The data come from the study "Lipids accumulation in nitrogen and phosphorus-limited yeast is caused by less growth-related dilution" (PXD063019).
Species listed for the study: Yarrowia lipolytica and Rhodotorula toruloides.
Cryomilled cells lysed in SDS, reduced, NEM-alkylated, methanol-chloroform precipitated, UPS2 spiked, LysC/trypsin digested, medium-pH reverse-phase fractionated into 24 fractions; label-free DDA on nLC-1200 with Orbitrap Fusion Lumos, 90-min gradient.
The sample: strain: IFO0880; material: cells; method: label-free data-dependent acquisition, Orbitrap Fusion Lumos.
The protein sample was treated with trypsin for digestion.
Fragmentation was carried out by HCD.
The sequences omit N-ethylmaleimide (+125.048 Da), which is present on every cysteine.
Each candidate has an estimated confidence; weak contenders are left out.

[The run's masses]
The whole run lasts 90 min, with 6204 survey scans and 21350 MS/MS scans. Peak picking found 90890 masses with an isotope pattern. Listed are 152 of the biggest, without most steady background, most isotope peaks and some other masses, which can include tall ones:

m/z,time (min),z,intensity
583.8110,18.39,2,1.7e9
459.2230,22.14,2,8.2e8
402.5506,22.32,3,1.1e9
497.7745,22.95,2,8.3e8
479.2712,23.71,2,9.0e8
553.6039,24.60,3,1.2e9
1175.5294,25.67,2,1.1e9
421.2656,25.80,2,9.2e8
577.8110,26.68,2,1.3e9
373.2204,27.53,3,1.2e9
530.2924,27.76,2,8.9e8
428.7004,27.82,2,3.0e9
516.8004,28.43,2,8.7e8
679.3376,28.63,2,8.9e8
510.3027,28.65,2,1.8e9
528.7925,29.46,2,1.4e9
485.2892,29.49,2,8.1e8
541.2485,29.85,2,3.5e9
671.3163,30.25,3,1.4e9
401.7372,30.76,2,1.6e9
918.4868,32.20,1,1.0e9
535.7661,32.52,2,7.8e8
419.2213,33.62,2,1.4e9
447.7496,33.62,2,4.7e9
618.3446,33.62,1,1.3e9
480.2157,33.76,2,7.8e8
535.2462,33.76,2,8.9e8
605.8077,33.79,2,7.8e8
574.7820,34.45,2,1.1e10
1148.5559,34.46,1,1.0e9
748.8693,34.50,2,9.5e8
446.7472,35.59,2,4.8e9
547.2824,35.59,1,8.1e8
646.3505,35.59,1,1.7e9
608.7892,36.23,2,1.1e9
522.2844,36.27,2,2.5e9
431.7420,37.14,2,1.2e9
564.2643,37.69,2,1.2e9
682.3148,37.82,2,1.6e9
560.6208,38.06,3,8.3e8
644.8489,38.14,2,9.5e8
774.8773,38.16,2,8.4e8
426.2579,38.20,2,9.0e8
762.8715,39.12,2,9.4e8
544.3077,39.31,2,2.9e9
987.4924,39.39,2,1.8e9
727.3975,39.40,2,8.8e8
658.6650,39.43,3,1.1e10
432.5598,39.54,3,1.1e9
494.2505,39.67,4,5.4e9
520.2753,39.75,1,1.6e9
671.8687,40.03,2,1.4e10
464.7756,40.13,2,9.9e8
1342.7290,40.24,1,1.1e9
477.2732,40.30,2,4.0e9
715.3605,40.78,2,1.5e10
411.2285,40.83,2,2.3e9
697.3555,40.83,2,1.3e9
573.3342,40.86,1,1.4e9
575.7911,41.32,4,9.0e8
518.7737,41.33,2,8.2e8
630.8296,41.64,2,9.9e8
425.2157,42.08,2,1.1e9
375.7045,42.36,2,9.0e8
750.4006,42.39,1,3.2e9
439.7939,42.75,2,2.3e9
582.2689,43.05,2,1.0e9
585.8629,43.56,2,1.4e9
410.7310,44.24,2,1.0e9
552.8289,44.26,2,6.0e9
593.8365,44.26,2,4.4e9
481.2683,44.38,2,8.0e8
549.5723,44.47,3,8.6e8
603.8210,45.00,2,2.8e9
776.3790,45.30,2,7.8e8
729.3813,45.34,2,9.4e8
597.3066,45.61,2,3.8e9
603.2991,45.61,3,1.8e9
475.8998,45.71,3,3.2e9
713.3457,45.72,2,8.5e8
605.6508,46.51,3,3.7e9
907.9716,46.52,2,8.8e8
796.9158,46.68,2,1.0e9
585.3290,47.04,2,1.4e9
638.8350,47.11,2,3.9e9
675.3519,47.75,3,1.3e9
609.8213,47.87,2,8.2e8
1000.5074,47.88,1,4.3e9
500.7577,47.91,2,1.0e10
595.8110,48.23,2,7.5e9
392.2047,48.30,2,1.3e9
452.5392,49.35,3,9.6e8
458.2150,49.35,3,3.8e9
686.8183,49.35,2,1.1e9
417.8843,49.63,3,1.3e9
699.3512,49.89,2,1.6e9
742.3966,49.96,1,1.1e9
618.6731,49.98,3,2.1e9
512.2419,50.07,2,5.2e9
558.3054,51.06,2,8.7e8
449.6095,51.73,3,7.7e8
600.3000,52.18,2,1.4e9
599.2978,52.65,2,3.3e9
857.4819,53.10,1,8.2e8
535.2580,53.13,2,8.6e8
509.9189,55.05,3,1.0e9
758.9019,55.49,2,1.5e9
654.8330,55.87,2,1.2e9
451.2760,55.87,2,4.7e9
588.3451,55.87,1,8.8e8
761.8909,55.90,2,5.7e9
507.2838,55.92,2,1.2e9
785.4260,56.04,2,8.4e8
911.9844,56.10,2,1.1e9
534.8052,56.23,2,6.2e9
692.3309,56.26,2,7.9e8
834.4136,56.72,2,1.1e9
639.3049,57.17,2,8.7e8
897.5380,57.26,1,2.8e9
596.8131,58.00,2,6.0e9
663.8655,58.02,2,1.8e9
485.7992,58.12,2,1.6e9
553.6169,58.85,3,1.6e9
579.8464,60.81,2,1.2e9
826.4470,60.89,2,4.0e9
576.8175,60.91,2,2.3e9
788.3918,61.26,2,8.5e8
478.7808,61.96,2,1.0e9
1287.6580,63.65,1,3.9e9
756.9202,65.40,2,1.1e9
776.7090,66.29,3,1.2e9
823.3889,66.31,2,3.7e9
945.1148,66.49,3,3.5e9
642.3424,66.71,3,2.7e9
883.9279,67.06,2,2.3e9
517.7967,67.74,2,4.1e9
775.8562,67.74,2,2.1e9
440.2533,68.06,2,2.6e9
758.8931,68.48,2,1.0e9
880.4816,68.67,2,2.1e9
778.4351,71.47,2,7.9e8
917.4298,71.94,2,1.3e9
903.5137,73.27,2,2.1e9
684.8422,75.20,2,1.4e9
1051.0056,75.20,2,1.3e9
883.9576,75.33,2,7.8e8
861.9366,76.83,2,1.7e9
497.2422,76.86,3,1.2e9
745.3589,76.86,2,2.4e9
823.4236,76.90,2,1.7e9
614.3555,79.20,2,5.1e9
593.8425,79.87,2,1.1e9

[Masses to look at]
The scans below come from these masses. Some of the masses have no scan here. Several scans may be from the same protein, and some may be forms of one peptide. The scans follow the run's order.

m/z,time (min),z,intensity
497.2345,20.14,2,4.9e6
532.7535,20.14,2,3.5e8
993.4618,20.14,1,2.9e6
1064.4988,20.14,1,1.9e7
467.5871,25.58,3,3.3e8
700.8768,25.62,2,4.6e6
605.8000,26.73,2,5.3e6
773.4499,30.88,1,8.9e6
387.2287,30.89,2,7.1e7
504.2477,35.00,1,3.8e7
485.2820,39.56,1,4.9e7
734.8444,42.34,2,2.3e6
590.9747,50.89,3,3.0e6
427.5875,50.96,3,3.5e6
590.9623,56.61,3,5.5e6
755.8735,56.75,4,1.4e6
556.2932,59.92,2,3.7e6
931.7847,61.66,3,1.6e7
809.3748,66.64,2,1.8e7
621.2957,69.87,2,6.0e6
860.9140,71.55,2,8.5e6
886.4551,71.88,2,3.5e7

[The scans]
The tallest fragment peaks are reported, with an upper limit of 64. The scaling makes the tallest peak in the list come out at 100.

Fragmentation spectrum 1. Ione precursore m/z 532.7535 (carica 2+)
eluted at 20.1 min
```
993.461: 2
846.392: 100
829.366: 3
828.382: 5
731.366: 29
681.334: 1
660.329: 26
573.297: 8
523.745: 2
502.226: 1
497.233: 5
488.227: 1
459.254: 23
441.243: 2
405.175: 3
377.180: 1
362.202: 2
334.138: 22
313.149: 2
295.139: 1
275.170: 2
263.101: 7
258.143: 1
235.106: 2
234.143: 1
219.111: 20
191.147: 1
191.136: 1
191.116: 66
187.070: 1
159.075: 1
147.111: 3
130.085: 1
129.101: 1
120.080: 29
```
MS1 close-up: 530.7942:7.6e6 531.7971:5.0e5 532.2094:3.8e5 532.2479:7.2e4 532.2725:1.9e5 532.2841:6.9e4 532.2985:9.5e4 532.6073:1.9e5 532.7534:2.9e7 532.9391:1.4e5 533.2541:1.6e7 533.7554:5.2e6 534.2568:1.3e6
Peak labels: 147.111: y1, 275.170: y2, 362.202: y3, 459.254: y4, 573.297: y5, 660.329: y6, 731.366: y7, 846.392: y8, 993.461: y9, 497.233: y9(2+), 219.111: b2, 334.138: b3, 405.175: b4, 129.101: y1-H2O, 130.085: y1-NH3, 258.143: y2-NH3, 441.243: y4-H2O, 828.382: y8-H2O, 829.366: y8-NH3, 488.227: y9-H2O(2+), 191.116: a2, 377.180: a4, 523.745: parent-H2O(2+), 159.075: int AS, 187.070: int DA, 235.106: int FD-CO, 263.101: int FD, 295.139: int PSQ-H2O, 313.149: int PSQ, 120.080: immonium F
Interpretation: AFDASNPSQK
How sure: secure, 99%
Source protein: glutamate--tRNA ligase (FGENESH: predicted gene_13.274, A0A0K3CNL8)

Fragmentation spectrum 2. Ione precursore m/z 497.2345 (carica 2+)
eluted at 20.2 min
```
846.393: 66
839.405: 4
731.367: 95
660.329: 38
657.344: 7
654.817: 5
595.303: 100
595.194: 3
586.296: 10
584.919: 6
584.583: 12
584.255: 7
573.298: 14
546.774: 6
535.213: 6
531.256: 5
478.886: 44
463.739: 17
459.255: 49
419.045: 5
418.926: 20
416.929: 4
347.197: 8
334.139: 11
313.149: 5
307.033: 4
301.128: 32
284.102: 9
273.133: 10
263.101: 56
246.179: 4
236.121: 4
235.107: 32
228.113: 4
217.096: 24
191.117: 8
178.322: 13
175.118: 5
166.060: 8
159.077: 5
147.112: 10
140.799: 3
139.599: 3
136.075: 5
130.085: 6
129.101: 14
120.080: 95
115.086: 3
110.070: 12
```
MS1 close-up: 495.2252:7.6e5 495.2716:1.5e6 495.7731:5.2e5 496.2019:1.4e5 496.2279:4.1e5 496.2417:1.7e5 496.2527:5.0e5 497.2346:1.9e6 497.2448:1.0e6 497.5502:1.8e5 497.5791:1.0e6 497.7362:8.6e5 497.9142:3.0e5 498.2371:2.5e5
Relative to scan 1, this peptide measures about 71.04 Da lighter. The two peak together, so the shorter may have broken off the longer in the ion source. The peaks in common include scan 1's y1, y4, y5, y6, y7 and y8. Shifted by that mass: that scan's b3 to 263.101 (b2 here), b4 to 334.139 (b3 here).
Peak labels: 147.112: y1, 459.255: y4, 573.298: y5, 660.329: y6, 731.367: y7, 846.393: y8, 263.101: b2, 334.139: b3, 535.213: b5, 129.101: y1-H2O, 130.085: y1-NH3, 235.107: a2, 159.077: int AS, 313.149: int PSQ, 120.080: immonium F
Interpretation: FDASNPSQK
How sure: secure, 99%
Source protein: glutamate--tRNA ligase (FGENESH: predicted gene_13.274, A0A0K3CNL8)

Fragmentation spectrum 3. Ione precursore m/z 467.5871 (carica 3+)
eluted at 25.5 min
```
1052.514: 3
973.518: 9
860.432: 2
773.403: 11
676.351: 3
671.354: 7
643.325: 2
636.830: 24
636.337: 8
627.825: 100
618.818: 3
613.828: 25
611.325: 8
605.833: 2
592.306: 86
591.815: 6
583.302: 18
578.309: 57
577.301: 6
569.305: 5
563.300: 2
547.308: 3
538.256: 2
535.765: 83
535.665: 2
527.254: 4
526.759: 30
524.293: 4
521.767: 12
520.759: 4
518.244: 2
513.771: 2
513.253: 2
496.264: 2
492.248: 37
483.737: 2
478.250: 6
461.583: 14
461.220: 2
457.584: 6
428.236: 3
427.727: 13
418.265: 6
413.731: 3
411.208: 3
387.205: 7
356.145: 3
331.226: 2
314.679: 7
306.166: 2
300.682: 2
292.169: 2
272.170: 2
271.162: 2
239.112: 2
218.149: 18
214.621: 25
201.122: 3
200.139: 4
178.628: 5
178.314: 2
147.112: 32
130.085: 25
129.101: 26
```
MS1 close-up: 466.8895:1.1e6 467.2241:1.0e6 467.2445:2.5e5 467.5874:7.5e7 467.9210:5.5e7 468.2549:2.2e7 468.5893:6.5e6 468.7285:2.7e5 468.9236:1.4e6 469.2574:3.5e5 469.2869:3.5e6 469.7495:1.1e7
Peak labels: 147.112: y1, 218.149: y2, 418.265: y4, 547.308: y5, 676.351: y6, 773.403: y7, 387.205: y7(2+), 860.432: y8, 973.518: y9, 428.236: b3, 214.621: b3(2+), 271.162: b4(2+), 314.679: b5(2+), 427.727: b7(2+), 492.248: b8(2+), 535.765: b9(2+), 592.306: b10(2+), 627.825: b11(2+), 129.101: y1-H2O, 130.085: y1-NH3, 200.139: y2-H2O, 201.122: y2-NH3, 613.828: y11-H2O(2+), 411.208: b3-NH3, 524.293: b4-NH3, 611.325: b5-NH3, 306.166: b5-NH3(2+), 483.737: b8-NH3(2+), 1052.514: b9-H2O, 526.759: b9-H2O(2+), 527.254: b9-NH3(2+), 583.302: b10-H2O(2+), 618.818: b11-H2O(2+), 461.583: parent-H2O(3+), 356.145: int PEE
Interpretation: RRDLSPEESLAK
How sure: secure, 99%
Source protein: glutamate--tRNA ligase (FGENESH: predicted gene_13.274, A0A0K3CNL8)

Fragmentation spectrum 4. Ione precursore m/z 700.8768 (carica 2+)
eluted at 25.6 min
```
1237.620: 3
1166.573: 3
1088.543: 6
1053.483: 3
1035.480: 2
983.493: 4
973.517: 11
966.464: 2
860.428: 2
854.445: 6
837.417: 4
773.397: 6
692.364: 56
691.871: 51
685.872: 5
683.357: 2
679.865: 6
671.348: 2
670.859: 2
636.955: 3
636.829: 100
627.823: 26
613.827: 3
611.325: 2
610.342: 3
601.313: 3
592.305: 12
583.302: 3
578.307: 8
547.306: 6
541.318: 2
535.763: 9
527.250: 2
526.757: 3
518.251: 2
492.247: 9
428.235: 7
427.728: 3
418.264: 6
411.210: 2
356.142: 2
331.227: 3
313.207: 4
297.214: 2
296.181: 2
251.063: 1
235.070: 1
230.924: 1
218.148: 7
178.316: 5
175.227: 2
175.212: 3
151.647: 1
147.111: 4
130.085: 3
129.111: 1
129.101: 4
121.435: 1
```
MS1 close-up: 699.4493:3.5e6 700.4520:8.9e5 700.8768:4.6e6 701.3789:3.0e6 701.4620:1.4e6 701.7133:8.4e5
The same neutral mass as scan 3, in a different charge state and at about the same time. Shared peaks include that scan's b11(2+), y1, y2, y4, y5, y7, y8 and y9.
Peak labels: 147.111: y1, 218.148: y2, 418.264: y4, 547.306: y5, 773.397: y7, 860.428: y8, 973.517: y9, 1088.543: y10, 313.207: b2, 428.235: b3, 541.318: b4, 854.445: b7, 427.728: b7(2+), 983.493: b8, 492.247: b8(2+), 535.763: b9(2+), 592.305: b10(2+), 627.823: b11(2+), 129.101: y1-H2O, 130.085: y1-NH3, 296.181: b2-NH3, 411.210: b3-NH3, 610.342: b5-H2O, 611.325: b5-NH3, 837.417: b7-NH3, 966.464: b8-NH3, 1053.483: b9-NH3, 526.757: b9-H2O(2+), 527.250: b9-NH3(2+), 1166.573: b10-NH3, 583.302: b10-H2O(2+), 1237.620: b11-NH3, 129.111: a1, 691.871: parent-H2O(2+), 692.364: parent-NH3(2+), 356.142: int PEE
Interpretation: RRDLSPEESLAK
How sure: secure, 99%
Source protein: glutamate--tRNA ligase (FGENESH: predicted gene_13.274, A0A0K3CNL8)

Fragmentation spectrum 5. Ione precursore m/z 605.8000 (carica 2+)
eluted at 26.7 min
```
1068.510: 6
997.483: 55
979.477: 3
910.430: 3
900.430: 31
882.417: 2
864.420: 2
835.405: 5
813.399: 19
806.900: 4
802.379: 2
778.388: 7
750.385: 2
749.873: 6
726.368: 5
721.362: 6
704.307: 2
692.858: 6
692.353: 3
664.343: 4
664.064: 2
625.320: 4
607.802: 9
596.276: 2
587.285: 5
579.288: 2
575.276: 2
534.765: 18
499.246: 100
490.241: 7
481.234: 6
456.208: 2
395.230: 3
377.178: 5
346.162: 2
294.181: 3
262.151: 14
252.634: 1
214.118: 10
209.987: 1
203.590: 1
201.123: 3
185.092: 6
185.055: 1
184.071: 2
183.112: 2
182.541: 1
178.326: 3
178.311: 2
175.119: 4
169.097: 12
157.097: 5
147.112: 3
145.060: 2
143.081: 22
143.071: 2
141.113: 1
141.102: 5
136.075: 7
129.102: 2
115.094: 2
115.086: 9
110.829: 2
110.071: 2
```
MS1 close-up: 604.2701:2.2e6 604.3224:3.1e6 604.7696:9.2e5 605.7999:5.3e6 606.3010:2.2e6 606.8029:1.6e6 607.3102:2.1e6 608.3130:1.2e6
Peak labels: 147.112: y1, 294.181: y2, 395.230: y3, 625.320: y5, 726.368: y6, 813.399: y7, 900.430: y8, 997.483: y9, 499.246: y9(2+), 1068.510: y10, 534.765: y10(2+), 143.081: b2, 214.118: b3, 129.102: y1-H2O, 882.417: y8-H2O, 979.477: y9-H2O, 490.241: y9-H2O(2+), 115.086: a2, 141.102: int AP-CO, 157.097: int PS-CO, 169.097: int AP, 185.092: int PS
Interpretation: AAAPSSTTETFK
How sure: secure, 99%
Source protein: H/ACA ribonucleoprotein complex non-core subunit NAF1 (FGENESH: predicted gene_17.83, A0A0K3CP28)

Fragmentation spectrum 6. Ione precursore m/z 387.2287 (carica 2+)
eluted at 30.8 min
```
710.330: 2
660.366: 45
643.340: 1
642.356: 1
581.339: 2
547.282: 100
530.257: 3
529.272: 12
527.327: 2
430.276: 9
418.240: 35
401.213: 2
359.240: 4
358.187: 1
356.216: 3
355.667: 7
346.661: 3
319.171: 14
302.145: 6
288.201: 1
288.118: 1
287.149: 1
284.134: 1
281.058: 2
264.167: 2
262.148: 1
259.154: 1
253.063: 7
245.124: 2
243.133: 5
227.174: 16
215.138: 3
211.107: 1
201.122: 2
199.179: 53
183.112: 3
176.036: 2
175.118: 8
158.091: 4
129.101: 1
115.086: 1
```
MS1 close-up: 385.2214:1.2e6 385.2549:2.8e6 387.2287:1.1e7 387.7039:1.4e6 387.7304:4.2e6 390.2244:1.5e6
Peak labels: 175.118: y1, 262.148: y2, 319.171: y3, 418.240: y4, 547.282: y5, 660.366: y6, 227.174: b2, 356.216: b3, 158.091: y1-NH3, 245.124: y2-NH3, 302.145: y3-NH3, 401.213: y4-NH3, 529.272: y5-H2O, 530.257: y5-NH3, 642.356: y6-H2O, 643.340: y6-NH3, 199.179: a2, 215.138: int LE-CO, 243.133: int LE
Interpretation: ILEVGSR
How sure: probable, 95%
Source protein: Large ribosomal subunit protein bL21m (FGENESH: predicted gene_16.161, A0A0K3CNU6)

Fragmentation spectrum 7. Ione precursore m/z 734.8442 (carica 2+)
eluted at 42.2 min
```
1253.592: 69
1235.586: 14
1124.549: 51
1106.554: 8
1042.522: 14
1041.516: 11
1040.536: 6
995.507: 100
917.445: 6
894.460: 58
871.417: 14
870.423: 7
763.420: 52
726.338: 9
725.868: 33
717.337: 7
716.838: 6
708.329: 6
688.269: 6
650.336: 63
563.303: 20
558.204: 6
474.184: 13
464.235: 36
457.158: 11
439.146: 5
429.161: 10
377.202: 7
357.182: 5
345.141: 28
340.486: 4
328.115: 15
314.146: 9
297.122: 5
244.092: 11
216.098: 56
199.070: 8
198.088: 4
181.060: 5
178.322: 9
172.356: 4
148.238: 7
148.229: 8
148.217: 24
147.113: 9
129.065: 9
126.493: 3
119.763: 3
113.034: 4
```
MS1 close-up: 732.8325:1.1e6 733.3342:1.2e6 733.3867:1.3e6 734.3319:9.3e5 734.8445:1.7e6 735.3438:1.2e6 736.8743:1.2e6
Peak labels: 147.113: y1, 377.202: y3, 464.235: y4, 563.303: y5, 650.336: y6, 763.420: y7, 894.460: y8, 995.507: y9, 1124.549: y10, 1253.592: y11, 216.098: b2, 345.141: b3, 474.184: b4, 1235.586: y11-H2O, 198.088: b2-H2O, 199.070: b2-NH3, 328.115: b3-NH3, 457.158: b4-NH3, 558.204: b5-NH3, 726.338: parent-NH3(2+), 244.092: int NE
Interpretation: TNEETMLSVSTEK
How sure: secure, 99%
Source protein: BY PROTMAP: gi|342319344|gb|EGU11293.1| Exosome complex exonuclease rrp4 [Rhodotorula glutinis ATCC 204091] (FGENESH: predicted gene_1.242, A0A0K3CB64)

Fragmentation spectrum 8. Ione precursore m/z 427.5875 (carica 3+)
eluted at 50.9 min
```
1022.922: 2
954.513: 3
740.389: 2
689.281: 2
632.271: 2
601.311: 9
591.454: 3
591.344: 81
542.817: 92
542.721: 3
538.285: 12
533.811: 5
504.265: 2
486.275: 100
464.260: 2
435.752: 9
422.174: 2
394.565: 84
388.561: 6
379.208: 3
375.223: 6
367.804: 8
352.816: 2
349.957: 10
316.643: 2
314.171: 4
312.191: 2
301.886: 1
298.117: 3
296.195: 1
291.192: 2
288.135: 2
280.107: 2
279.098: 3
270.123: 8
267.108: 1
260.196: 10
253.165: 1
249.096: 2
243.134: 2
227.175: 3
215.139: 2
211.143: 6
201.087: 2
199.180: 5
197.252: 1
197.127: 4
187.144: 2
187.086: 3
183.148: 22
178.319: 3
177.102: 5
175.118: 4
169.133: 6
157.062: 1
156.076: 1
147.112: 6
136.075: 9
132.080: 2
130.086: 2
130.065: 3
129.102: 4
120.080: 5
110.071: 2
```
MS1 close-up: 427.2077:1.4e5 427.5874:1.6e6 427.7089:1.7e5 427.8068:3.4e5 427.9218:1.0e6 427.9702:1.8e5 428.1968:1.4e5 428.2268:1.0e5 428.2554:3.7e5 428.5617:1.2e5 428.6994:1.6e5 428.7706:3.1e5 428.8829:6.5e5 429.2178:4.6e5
Peak labels: 175.118: y1, 601.311: y5, 379.208: y6(2+), 435.752: y7(2+), 486.275: y8(2+), 542.817: y9(2+), 591.344: y10(2+), 394.565: y10(3+), 197.127: b2, 740.389: y6-NH3, 954.513: y8-NH3, 533.811: y9-H2O(2+), 169.133: a2, 183.148: int PI-CO, 187.144: int IT-CO, 211.143: int PI, 215.139: int IT, 312.191: int PIT
Interpretation: VPITLRPPMTR
How sure: secure, 99%
Source protein: Large ribosomal subunit protein bL21m (FGENESH: predicted gene_16.161, A0A0K3CNU6)

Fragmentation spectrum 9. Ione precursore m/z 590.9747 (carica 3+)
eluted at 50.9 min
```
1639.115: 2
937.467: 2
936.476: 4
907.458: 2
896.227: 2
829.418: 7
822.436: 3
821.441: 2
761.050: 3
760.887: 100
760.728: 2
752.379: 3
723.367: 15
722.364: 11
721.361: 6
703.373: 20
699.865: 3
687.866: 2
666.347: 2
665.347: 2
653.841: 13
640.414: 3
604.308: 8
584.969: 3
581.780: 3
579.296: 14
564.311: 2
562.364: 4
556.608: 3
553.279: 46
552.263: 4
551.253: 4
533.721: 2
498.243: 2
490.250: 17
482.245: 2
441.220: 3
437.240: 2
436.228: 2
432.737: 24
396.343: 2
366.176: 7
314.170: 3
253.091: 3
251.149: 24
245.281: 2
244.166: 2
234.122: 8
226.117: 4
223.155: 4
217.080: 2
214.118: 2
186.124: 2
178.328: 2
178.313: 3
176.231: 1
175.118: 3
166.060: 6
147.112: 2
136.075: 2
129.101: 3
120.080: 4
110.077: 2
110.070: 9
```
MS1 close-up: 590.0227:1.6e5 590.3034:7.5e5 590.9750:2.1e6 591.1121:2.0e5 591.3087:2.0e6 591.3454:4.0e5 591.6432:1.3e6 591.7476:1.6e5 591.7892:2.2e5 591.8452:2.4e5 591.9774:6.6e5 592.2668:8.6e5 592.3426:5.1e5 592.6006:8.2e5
Peak labels: 175.118: y1, 432.737: y7(2+), 490.250: y8(2+), 604.308: y10(2+), 653.841: y11(2+), 703.373: y12(2+), 760.887: y13(2+), 829.418: y14(2+), 553.279: y14(3+), 251.149: b2, 366.176: b3, 564.311: b5, 907.458: b8, 752.379: y13-NH3(2+), 223.155: a2, 584.969: parent-H2O(3+), 253.091: int HD, 314.170: int DVV, 110.070: immonium H, 120.080: immonium F
Interpretation: LHDVVLDDGREVFTR
How sure: secure, 99%
Source protein: Mediator of RNA polymerase II transcription subunit 17 (FGENESH: predicted gene_8.276, A0A0K3CJ87)

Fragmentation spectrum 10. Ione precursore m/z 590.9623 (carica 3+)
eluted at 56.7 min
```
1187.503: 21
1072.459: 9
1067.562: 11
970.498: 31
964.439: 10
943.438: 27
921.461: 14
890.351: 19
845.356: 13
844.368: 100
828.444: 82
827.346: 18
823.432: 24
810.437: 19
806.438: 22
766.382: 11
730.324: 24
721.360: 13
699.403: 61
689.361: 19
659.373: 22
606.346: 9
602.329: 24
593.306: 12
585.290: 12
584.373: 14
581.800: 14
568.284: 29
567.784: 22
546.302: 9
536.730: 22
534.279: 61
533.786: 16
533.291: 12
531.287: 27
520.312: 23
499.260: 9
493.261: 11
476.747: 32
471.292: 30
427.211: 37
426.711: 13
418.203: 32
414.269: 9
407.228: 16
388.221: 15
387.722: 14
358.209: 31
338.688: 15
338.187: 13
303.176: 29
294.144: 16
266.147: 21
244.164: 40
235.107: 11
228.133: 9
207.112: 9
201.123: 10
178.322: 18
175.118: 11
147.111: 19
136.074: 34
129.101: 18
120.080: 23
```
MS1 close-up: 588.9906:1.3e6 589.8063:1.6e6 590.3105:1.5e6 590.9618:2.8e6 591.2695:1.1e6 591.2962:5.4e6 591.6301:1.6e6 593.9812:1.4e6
Peak labels: 147.111: y1, 244.164: y2, 358.209: y3, 471.292: y4, 584.373: y5, 699.403: y6, 828.444: y7, 730.324: b6, 844.368: b7, 943.438: b8, 1187.503: b10, 129.101: y1-H2O, 810.437: y7-H2O, 827.346: b7-NH3, 585.290: parent-NH3(3+)
Interpretation: KLEEDDNVEDLINPK
How sure: secure, 99%
Source protein: glutamate--tRNA ligase (FGENESH: predicted gene_13.274, A0A0K3CNL8)
Likely also present: LHDQVQQDFGGLDGLK, charge 3, m/z 590.63; its peaks: 593.306: b5, 659.373: y7, 721.360: b6, 806.438: y8, 921.461: y9

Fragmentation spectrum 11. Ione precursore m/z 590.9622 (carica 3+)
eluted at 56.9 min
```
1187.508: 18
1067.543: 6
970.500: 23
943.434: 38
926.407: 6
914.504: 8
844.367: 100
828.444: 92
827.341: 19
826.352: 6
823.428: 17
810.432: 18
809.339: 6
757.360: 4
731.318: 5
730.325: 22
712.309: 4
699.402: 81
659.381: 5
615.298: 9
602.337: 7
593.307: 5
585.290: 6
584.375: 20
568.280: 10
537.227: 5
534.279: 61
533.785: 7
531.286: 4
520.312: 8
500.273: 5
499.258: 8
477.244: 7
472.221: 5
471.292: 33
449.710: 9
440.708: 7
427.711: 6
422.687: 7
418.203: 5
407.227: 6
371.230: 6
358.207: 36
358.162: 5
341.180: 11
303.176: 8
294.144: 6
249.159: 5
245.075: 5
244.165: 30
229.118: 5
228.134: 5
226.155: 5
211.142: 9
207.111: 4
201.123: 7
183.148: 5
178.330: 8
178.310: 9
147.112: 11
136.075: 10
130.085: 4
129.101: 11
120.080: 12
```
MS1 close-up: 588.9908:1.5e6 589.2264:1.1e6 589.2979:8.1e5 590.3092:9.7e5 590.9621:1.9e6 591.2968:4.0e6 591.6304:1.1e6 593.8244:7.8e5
The same precursor as scan 10 and at about the same time. Recurring here: that scan's b10, y1, y2, y3, y4, y5, y6 and y7.
Peak labels: 147.112: y1, 244.165: y2, 358.207: y3, 471.292: y4, 584.375: y5, 699.402: y6, 828.444: y7, 371.230: b3, 500.273: b4, 615.298: b5, 730.325: b6, 844.367: b7, 422.687: b7(2+), 943.434: b8, 472.221: b8(2+), 1187.508: b10, 129.101: y1-H2O, 130.085: y1-NH3, 226.155: y2-H2O, 341.180: y3-NH3, 810.432: y7-H2O, 712.309: b6-H2O, 826.352: b7-H2O, 827.341: b7-NH3, 926.407: b8-NH3, 585.290: parent-NH3(3+), 201.123: int VE-CO, 228.134: int IN, 229.118: int VE, 245.075: int ED, 358.162: int EDL
Interpretation: KLEEDDNVEDLINPK
How sure: secure, 99%
Source protein: glutamate--tRNA ligase (FGENESH: predicted gene_13.274, A0A0K3CNL8)

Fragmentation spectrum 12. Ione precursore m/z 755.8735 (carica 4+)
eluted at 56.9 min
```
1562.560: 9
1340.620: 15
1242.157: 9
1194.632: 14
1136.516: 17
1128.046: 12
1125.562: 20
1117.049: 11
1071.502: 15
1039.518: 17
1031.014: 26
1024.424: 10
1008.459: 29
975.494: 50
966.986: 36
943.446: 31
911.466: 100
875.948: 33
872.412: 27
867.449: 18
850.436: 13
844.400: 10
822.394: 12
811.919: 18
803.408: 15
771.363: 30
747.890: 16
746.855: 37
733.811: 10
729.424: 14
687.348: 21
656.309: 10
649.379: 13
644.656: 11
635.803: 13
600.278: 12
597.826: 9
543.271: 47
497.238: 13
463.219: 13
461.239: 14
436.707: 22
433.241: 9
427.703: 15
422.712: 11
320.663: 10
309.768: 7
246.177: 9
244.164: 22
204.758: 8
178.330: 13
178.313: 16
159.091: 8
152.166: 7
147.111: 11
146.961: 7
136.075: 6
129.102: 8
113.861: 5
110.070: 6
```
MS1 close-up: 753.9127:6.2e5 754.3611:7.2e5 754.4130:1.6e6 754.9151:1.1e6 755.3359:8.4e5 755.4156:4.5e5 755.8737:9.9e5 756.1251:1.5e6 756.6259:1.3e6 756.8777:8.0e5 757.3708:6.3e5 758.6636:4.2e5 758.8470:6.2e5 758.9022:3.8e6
Peak labels: 147.111: y1, 244.164: y2, 729.424: y7, 1194.632: y11, 597.826: y11(2+), 747.890: y13(2+), 811.919: y14(2+), 875.948: y15(2+), 911.466: y16(2+), 975.494: y17(2+), 1039.518: y18(2+), 1125.562: y20(2+), 543.271: b5, 320.663: b6(2+), 771.363: b7, 872.412: b8, 436.707: b8(2+), 943.446: b9, 1071.502: b10, 600.278: b11(2+), 635.803: b12(2+), 129.102: y1-H2O, 803.408: y14-NH3(2+), 867.449: y15-NH3(2+), 966.986: y17-NH3(2+), 1031.014: y18-NH3(2+), 1117.049: y20-NH3(2+), 427.703: b8-H2O(2+), 463.219: b9-H2O(2+), 110.070: immonium H, 159.091: immonium W
Interpretation: ARSPMPMTAQQAQQNWTLNHSPLSTPK
How sure: secure, 99%
Source protein: CCCH zinc finger and SMR domain containing protein (AAT19DRAFT_8627, A0A2T0AHS7)

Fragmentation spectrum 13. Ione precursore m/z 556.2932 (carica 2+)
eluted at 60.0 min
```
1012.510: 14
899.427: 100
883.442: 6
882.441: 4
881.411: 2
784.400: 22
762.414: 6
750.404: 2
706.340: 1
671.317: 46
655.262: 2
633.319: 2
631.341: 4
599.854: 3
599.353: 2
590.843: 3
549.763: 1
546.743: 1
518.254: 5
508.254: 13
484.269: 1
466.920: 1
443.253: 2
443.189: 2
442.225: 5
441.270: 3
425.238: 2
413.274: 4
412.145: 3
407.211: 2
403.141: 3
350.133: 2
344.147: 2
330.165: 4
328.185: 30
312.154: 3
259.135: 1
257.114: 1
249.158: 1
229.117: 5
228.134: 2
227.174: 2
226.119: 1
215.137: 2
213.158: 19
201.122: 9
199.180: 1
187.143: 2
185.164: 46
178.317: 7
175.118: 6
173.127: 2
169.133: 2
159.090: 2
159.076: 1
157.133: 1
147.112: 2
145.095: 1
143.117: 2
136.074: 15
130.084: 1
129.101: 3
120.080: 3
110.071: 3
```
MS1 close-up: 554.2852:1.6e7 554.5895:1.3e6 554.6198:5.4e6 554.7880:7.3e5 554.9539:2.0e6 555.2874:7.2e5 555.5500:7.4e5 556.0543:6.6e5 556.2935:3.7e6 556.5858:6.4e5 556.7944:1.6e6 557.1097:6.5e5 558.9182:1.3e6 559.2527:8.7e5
Peak labels: 175.118: y1, 508.254: y4, 671.317: y5, 784.400: y6, 899.427: y7, 1012.510: y8, 213.158: b2, 328.185: b3, 441.270: b4, 881.411: y7-H2O, 185.164: a2, 413.274: a4, 201.122: int LD-CO, 229.117: int LD, 136.074: immonium Y
Interpretation: VLDIYTMTR
How sure: secure, 99%
Source protein: BY PROTMAP: gi|472587509|gb|EMS25005.1| cohesin complex subunit SA-1/2 [Rhodosporidium toruloides NP11] gi|647398558|emb|CDR42575.1| RHTO0S07e01508g1_1 [Rhodosporidium toruloides] (FGENESH: predicted gene_7.15, A0A0K3CDJ1)

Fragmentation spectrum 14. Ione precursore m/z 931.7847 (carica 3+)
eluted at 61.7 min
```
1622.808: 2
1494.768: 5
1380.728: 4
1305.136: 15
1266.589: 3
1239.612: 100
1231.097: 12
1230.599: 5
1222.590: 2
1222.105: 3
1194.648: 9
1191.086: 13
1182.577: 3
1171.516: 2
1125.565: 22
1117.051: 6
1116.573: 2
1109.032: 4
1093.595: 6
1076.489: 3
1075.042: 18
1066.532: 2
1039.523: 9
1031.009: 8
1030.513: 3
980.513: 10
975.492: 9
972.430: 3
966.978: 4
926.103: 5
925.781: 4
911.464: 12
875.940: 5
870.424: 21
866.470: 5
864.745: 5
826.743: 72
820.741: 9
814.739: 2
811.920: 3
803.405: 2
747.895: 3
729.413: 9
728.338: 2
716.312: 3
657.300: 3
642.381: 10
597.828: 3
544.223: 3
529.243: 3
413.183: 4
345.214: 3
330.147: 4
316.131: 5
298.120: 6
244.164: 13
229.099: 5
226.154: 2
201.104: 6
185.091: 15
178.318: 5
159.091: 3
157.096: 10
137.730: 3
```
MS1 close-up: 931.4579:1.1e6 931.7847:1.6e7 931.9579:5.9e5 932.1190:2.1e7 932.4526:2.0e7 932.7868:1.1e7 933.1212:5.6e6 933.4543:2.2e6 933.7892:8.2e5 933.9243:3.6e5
Relative to scan 12, the neutral mass is about 227.13 Da lighter. The peaks in common include that scan's y11(2+), y13(2+), y14(2+), y15(2+), y16(2+), y17(2+), y18(2+) and y20(2+). Shifted by that mass: that scan's b5 to 316.131 (b3 here), b7 to 544.223 (b5 here), b9 to 716.312 (b7 here).
Peak labels: 244.164: y2, 345.214: y3, 642.381: y6, 729.413: y7, 866.470: y8, 980.513: y9, 1093.595: y10, 1194.648: y11, 597.828: y11(2+), 1380.728: y12, 1494.768: y13, 747.895: y13(2+), 1622.808: y14, 811.920: y14(2+), 875.940: y15(2+), 911.464: y16(2+), 975.492: y17(2+), 1039.523: y18(2+), 1075.042: y19(2+), 1125.565: y20(2+), 1191.086: y21(2+), 1239.612: y22(2+), 826.743: y22(3+), 1305.136: y23(2+), 870.424: y23(3+), 185.091: b2, 316.131: b3, 413.183: b4, 544.223: b5, 716.312: b7, 972.430: b9, 1171.516: b11, 1076.489: b19(2+), 226.154: y2-H2O, 803.405: y14-NH3(2+), 966.978: y17-NH3(2+), 1030.513: y18-H2O(2+), 1031.009: y18-NH3(2+), 1066.532: y19-NH3(2+), 1116.573: y20-H2O(2+), 1117.051: y20-NH3(2+), 1182.577: y21-NH3(2+), 1230.599: y22-H2O(2+), 1231.097: y22-NH3(2+), 298.120: b3-H2O, 1266.589: b23-H2O(2+), 157.096: a2, 925.781: parent-H2O(3+), 926.103: parent-NH3(3+), 201.104: int PM-CO, 229.099: int PM, 330.147: int PMT, 529.243: int PMTAQ, 657.300: int PMTAQQ, 159.091: immonium W
Interpretation: SPMPMTAQQAQQNWTLNHSPLSTPK
How sure: secure, 99%
Source protein: CCCH zinc finger and SMR domain containing protein (AAT19DRAFT_8627, A0A2T0AHS7)

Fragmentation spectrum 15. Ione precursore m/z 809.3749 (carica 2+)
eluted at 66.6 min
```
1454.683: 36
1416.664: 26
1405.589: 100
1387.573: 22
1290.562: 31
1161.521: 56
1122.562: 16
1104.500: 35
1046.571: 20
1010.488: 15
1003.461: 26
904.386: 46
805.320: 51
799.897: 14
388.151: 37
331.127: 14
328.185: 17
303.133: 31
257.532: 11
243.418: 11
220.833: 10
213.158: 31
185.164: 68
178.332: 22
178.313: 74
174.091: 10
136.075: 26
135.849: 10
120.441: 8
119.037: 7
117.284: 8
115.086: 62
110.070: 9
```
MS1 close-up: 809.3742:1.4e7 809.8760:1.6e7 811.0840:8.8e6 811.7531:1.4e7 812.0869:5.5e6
Peak labels: 805.320: y5, 904.386: y6, 1003.461: y7, 1104.500: y8, 1161.521: y9, 1290.562: y10, 1405.589: y11, 213.158: b2, 328.185: b3, 1387.573: y11-H2O, 185.164: a2
Interpretation: VLDEGTVVCWEDK
How sure: secure, 99%
Source protein: H/ACA ribonucleoprotein complex non-core subunit NAF1 (FGENESH: predicted gene_17.83, A0A0K3CP28)

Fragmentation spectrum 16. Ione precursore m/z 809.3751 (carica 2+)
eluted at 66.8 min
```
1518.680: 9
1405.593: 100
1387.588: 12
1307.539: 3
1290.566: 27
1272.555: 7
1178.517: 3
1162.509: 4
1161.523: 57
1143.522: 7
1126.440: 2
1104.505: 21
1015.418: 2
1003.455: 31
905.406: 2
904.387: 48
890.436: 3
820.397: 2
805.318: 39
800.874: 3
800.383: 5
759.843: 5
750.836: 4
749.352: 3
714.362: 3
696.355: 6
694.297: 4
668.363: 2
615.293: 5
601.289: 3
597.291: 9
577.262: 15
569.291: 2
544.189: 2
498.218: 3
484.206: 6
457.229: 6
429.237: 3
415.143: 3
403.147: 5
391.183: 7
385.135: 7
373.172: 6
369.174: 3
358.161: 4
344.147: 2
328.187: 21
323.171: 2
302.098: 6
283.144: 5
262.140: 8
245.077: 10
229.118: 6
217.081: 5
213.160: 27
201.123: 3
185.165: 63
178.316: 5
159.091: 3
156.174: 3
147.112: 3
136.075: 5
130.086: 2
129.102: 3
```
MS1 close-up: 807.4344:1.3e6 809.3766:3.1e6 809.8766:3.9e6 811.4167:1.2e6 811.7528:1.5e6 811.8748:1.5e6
Same precursor as scan 15 and at about the same time. Recurring here: scan 15's b3, y5, y6, y7, y8, y9, y10 and y11.
Peak labels: 147.112: y1, 262.140: y2, 391.183: y3, 577.262: y4, 805.318: y5, 904.387: y6, 1003.455: y7, 1104.505: y8, 1161.523: y9, 1290.566: y10, 1405.593: y11, 1518.680: y12, 759.843: y12(2+), 213.160: b2, 328.187: b3, 457.229: b4, 615.293: b6, 714.362: b7, 129.102: y1-H2O, 130.086: y1-NH3, 373.172: y3-H2O, 1143.522: y9-H2O, 1272.555: y10-H2O, 1387.588: y11-H2O, 694.297: y11-H2O(2+), 750.836: y12-H2O(2+), 597.291: b6-H2O, 696.355: b7-H2O, 185.165: a2, 429.237: a4, 201.123: int TV, 217.081: int DE-CO, 229.118: int LD, 245.077: int DE, 302.098: int DEG, 358.161: int LDE, 403.147: int DEGT, 415.143: int CW, 544.189: int CWE, 159.091: immonium W
Interpretation: VLDEGTVVCWEDK
How sure: secure, 99%
Source protein: H/ACA ribonucleoprotein complex non-core subunit NAF1 (FGENESH: predicted gene_17.83, A0A0K3CP28)

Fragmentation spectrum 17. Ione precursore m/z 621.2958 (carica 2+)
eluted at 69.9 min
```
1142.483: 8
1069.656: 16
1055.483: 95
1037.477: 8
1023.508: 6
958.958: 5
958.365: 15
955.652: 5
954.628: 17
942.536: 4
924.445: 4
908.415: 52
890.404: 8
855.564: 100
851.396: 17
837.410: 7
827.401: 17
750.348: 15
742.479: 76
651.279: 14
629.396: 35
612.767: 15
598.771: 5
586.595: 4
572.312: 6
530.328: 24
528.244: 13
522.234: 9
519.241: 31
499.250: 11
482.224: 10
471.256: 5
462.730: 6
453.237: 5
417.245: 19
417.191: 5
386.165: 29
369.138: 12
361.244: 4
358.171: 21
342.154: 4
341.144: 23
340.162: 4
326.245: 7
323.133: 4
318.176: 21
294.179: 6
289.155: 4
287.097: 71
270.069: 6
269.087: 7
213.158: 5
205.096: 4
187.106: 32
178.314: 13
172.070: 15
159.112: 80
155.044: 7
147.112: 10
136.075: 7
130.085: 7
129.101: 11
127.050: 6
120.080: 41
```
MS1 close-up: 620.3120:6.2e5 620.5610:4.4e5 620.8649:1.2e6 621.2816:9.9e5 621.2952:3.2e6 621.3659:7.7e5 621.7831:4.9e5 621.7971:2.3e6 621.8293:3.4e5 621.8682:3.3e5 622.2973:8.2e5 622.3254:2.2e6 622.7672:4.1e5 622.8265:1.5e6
Peak labels: 147.112: y1, 294.179: y2, 522.234: y3, 651.279: y4, 750.348: y5, 851.396: y6, 908.415: y7, 1055.483: y8, 528.244: y8(2+), 187.106: b2, 129.101: y1-H2O, 130.085: y1-NH3, 417.191: y6-H2O(2+), 890.404: y7-H2O, 1037.477: y8-H2O, 519.241: y8-H2O(2+), 159.112: a2, 120.080: immonium F
Interpretation: SVFGTVECFK
How sure: secure, 99%
Source protein: glutamate--tRNA ligase (FGENESH: predicted gene_13.274, A0A0K3CNL8)
Likely also present: GNDVIIVLVGNK, charge 2, m/z 620.87; its peaks: 172.070: b2, 287.097: b3, 318.176: y3, 386.165: b4, 417.245: y4, 499.250: b5, 530.328: y5, 629.396: y6, 742.479: y7, 855.564: y8, 954.628: y9, 1069.656: y10

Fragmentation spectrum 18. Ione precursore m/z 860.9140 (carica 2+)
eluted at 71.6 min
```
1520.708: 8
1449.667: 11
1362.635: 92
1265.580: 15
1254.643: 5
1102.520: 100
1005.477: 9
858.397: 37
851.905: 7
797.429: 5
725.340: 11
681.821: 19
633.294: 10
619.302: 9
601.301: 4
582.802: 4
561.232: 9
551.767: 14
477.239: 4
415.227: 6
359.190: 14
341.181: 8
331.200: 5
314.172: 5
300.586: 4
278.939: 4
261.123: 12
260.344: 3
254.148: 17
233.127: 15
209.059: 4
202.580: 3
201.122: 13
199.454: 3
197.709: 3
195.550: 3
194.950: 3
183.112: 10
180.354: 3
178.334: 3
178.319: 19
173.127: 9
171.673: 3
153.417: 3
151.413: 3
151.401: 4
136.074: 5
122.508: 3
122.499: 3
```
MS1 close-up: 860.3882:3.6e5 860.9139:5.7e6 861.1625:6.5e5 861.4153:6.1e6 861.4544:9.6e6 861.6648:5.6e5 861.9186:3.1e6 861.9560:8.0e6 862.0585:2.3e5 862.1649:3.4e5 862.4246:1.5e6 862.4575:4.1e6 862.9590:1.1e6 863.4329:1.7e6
Peak labels: 561.232: y4, 858.397: y7, 1005.477: y8, 1102.520: y9, 551.767: y9(2+), 1265.580: y10, 633.294: y10(2+), 1362.635: y11, 681.821: y11(2+), 1449.667: y12, 725.340: y12(2+), 1520.708: y13, 201.122: b2, 359.190: b4, 619.302: b6, 183.112: b2-H2O, 254.148: b3-H2O, 341.181: b4-H2O, 601.301: b6-H2O, 173.127: a2, 851.905: parent-H2O(2+), 233.127: int PY-CO, 261.123: int PY, 136.074: immonium Y
Interpretation: VTASPYPFPTVCADK
How sure: secure, 99%
Source protein: FGENESH: predicted gene_12.102 protein (FGENESH: predicted gene_12.102, A0A0K3CSB8)

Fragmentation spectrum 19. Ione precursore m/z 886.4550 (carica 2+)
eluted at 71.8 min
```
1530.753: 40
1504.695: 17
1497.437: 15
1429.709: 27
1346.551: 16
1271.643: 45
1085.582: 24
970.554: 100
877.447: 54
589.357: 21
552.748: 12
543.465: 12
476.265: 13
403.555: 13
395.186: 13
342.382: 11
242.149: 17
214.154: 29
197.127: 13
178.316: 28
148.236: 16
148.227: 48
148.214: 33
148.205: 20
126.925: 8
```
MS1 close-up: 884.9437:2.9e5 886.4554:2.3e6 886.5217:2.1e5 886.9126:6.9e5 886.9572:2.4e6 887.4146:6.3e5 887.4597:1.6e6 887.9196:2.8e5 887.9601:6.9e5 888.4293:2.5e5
Peak labels: 476.265: y4, 589.357: y5, 970.554: y9, 1085.582: y10, 1271.643: y12, 1429.709: y14, 1530.753: y15, 242.149: b2, 214.154: a2, 877.447: parent-H2O(2+)
Interpretation: QLTSADADPNGLLSELK
How sure: probable, 90%
Source protein: BY PROTMAP: gi|472587509|gb|EMS25005.1| cohesin complex subunit SA-1/2 [Rhodosporidium toruloides NP11] gi|647398558|emb|CDR42575.1| RHTO0S07e01508g1_1 [Rhodosporidium toruloides] (FGENESH: predicted gene_7.15, A0A0K3CDJ1)

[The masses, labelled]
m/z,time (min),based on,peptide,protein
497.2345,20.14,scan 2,FDASNPSQK,glutamate--tRNA ligase (A0A0K3CNL8)
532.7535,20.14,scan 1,AFDASNPSQK,glutamate--tRNA ligase (A0A0K3CNL8)
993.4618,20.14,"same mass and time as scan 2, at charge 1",FDASNPSQK,glutamate--tRNA ligase (A0A0K3CNL8)
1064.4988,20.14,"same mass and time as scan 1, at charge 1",AFDASNPSQK,glutamate--tRNA ligase (A0A0K3CNL8)
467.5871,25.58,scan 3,RRDLSPEESLAK,glutamate--tRNA ligase (A0A0K3CNL8)
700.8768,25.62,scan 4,RRDLSPEESLAK,glutamate--tRNA ligase (A0A0K3CNL8)
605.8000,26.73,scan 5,AAAPSSTTETFK,H/ACA ribonucleoprotein complex non-core subunit NAF1 (A0A0K3CP28)
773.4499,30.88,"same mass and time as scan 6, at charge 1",ILEVGSR,Large ribosomal subunit protein bL21m (A0A0K3CNU6)
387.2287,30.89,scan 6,ILEVGSR,Large ribosomal subunit protein bL21m (A0A0K3CNU6)
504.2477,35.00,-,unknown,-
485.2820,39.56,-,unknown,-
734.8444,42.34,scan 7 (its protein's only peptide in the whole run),TNEETMLSVSTEK,BY PROTMAP: gi|342319344|gb|EGU11293.1| Exosome complex exonuclease rrp4 [Rhodotorula glutinis ATCC 204091] (A0A0K3CB64) (rests on one peptide)
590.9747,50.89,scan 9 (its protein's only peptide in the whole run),LHDVVLDDGREVFTR,Mediator of RNA polymerase II transcription subunit 17 (A0A0K3CJ87) (rests on one peptide)
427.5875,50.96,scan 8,VPITLRPPMTR,Large ribosomal subunit protein bL21m (A0A0K3CNU6)
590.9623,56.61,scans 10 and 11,KLEEDDNVEDLINPK,glutamate--tRNA ligase (A0A0K3CNL8)
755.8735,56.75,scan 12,ARSPMPMTAQQAQQNWTLNHSPLSTPK,CCCH zinc finger and SMR domain containing protein (A0A2T0AHS7)
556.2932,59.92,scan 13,VLDIYTMTR,BY PROTMAP: gi|472587509|gb|EMS25005.1| cohesin complex subunit SA-1/2 [Rhodosporidium toruloides NP11] gi|647398558|emb|CDR42575.1| RHTO0S07e01508g1_1 [Rhodosporidium toruloides] (A0A0K3CDJ1)
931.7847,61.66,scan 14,SPMPMTAQQAQQNWTLNHSPLSTPK,CCCH zinc finger and SMR domain containing protein (A0A2T0AHS7)
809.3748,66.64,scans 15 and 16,VLDEGTVVCWEDK,H/ACA ribonucleoprotein complex non-core subunit NAF1 (A0A0K3CP28)
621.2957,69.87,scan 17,SVFGTVECFK,glutamate--tRNA ligase (A0A0K3CNL8)
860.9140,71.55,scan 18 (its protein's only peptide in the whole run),VTASPYPFPTVCADK,FGENESH: predicted gene_12.102 protein (A0A0K3CSB8) (rests on one peptide)
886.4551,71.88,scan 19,QLTSADADPNGLLSELK,BY PROTMAP: gi|472587509|gb|EMS25005.1| cohesin complex subunit SA-1/2 [Rhodosporidium toruloides NP11] gi|647398558|emb|CDR42575.1| RHTO0S07e01508g1_1 [Rhodosporidium toruloides] (A0A0K3CDJ1)

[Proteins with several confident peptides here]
- Scans 1, 2, 3, 4, 10, 11 and 17: 5 peptides of glutamate--tRNA ligase (FGENESH: predicted gene_13.274, A0A0K3CNL8). These scans cover residues 59-68, 330-341, 665-679 and 714-723 of its 835 residues.
- Scans 5, 15 and 16: 2 peptides of H/ACA ribonucleoprotein complex non-core subunit NAF1 (FGENESH: predicted gene_17.83, A0A0K3CP28). These scans cover residues 73-84 and 330-342 of its 753 residues.
- Scans 6 and 8: 2 peptides of Large ribosomal subunit protein bL21m (FGENESH: predicted gene_16.161, A0A0K3CNU6). These scans cover residues 162-168 and 198-208 of its 283 residues.
- Scans 12 and 14: 2 peptides of CCCH zinc finger and SMR domain containing protein (AAT19DRAFT_8627, A0A2T0AHS7). These scans cover residues 261-287 of its 977 residues.
- Scans 13 and 19: 2 peptides of BY PROTMAP: gi|472587509|gb|EMS25005.1| cohesin complex subunit SA-1/2 [Rhodosporidium toruloides NP11] gi|647398558|emb|CDR42575.1| RHTO0S07e01508g1_1 [Rhodosporidium toruloides] (FGENESH: predicted gene_7.15, A0A0K3CDJ1). These scans cover residues 991-1016 of its 1530 residues.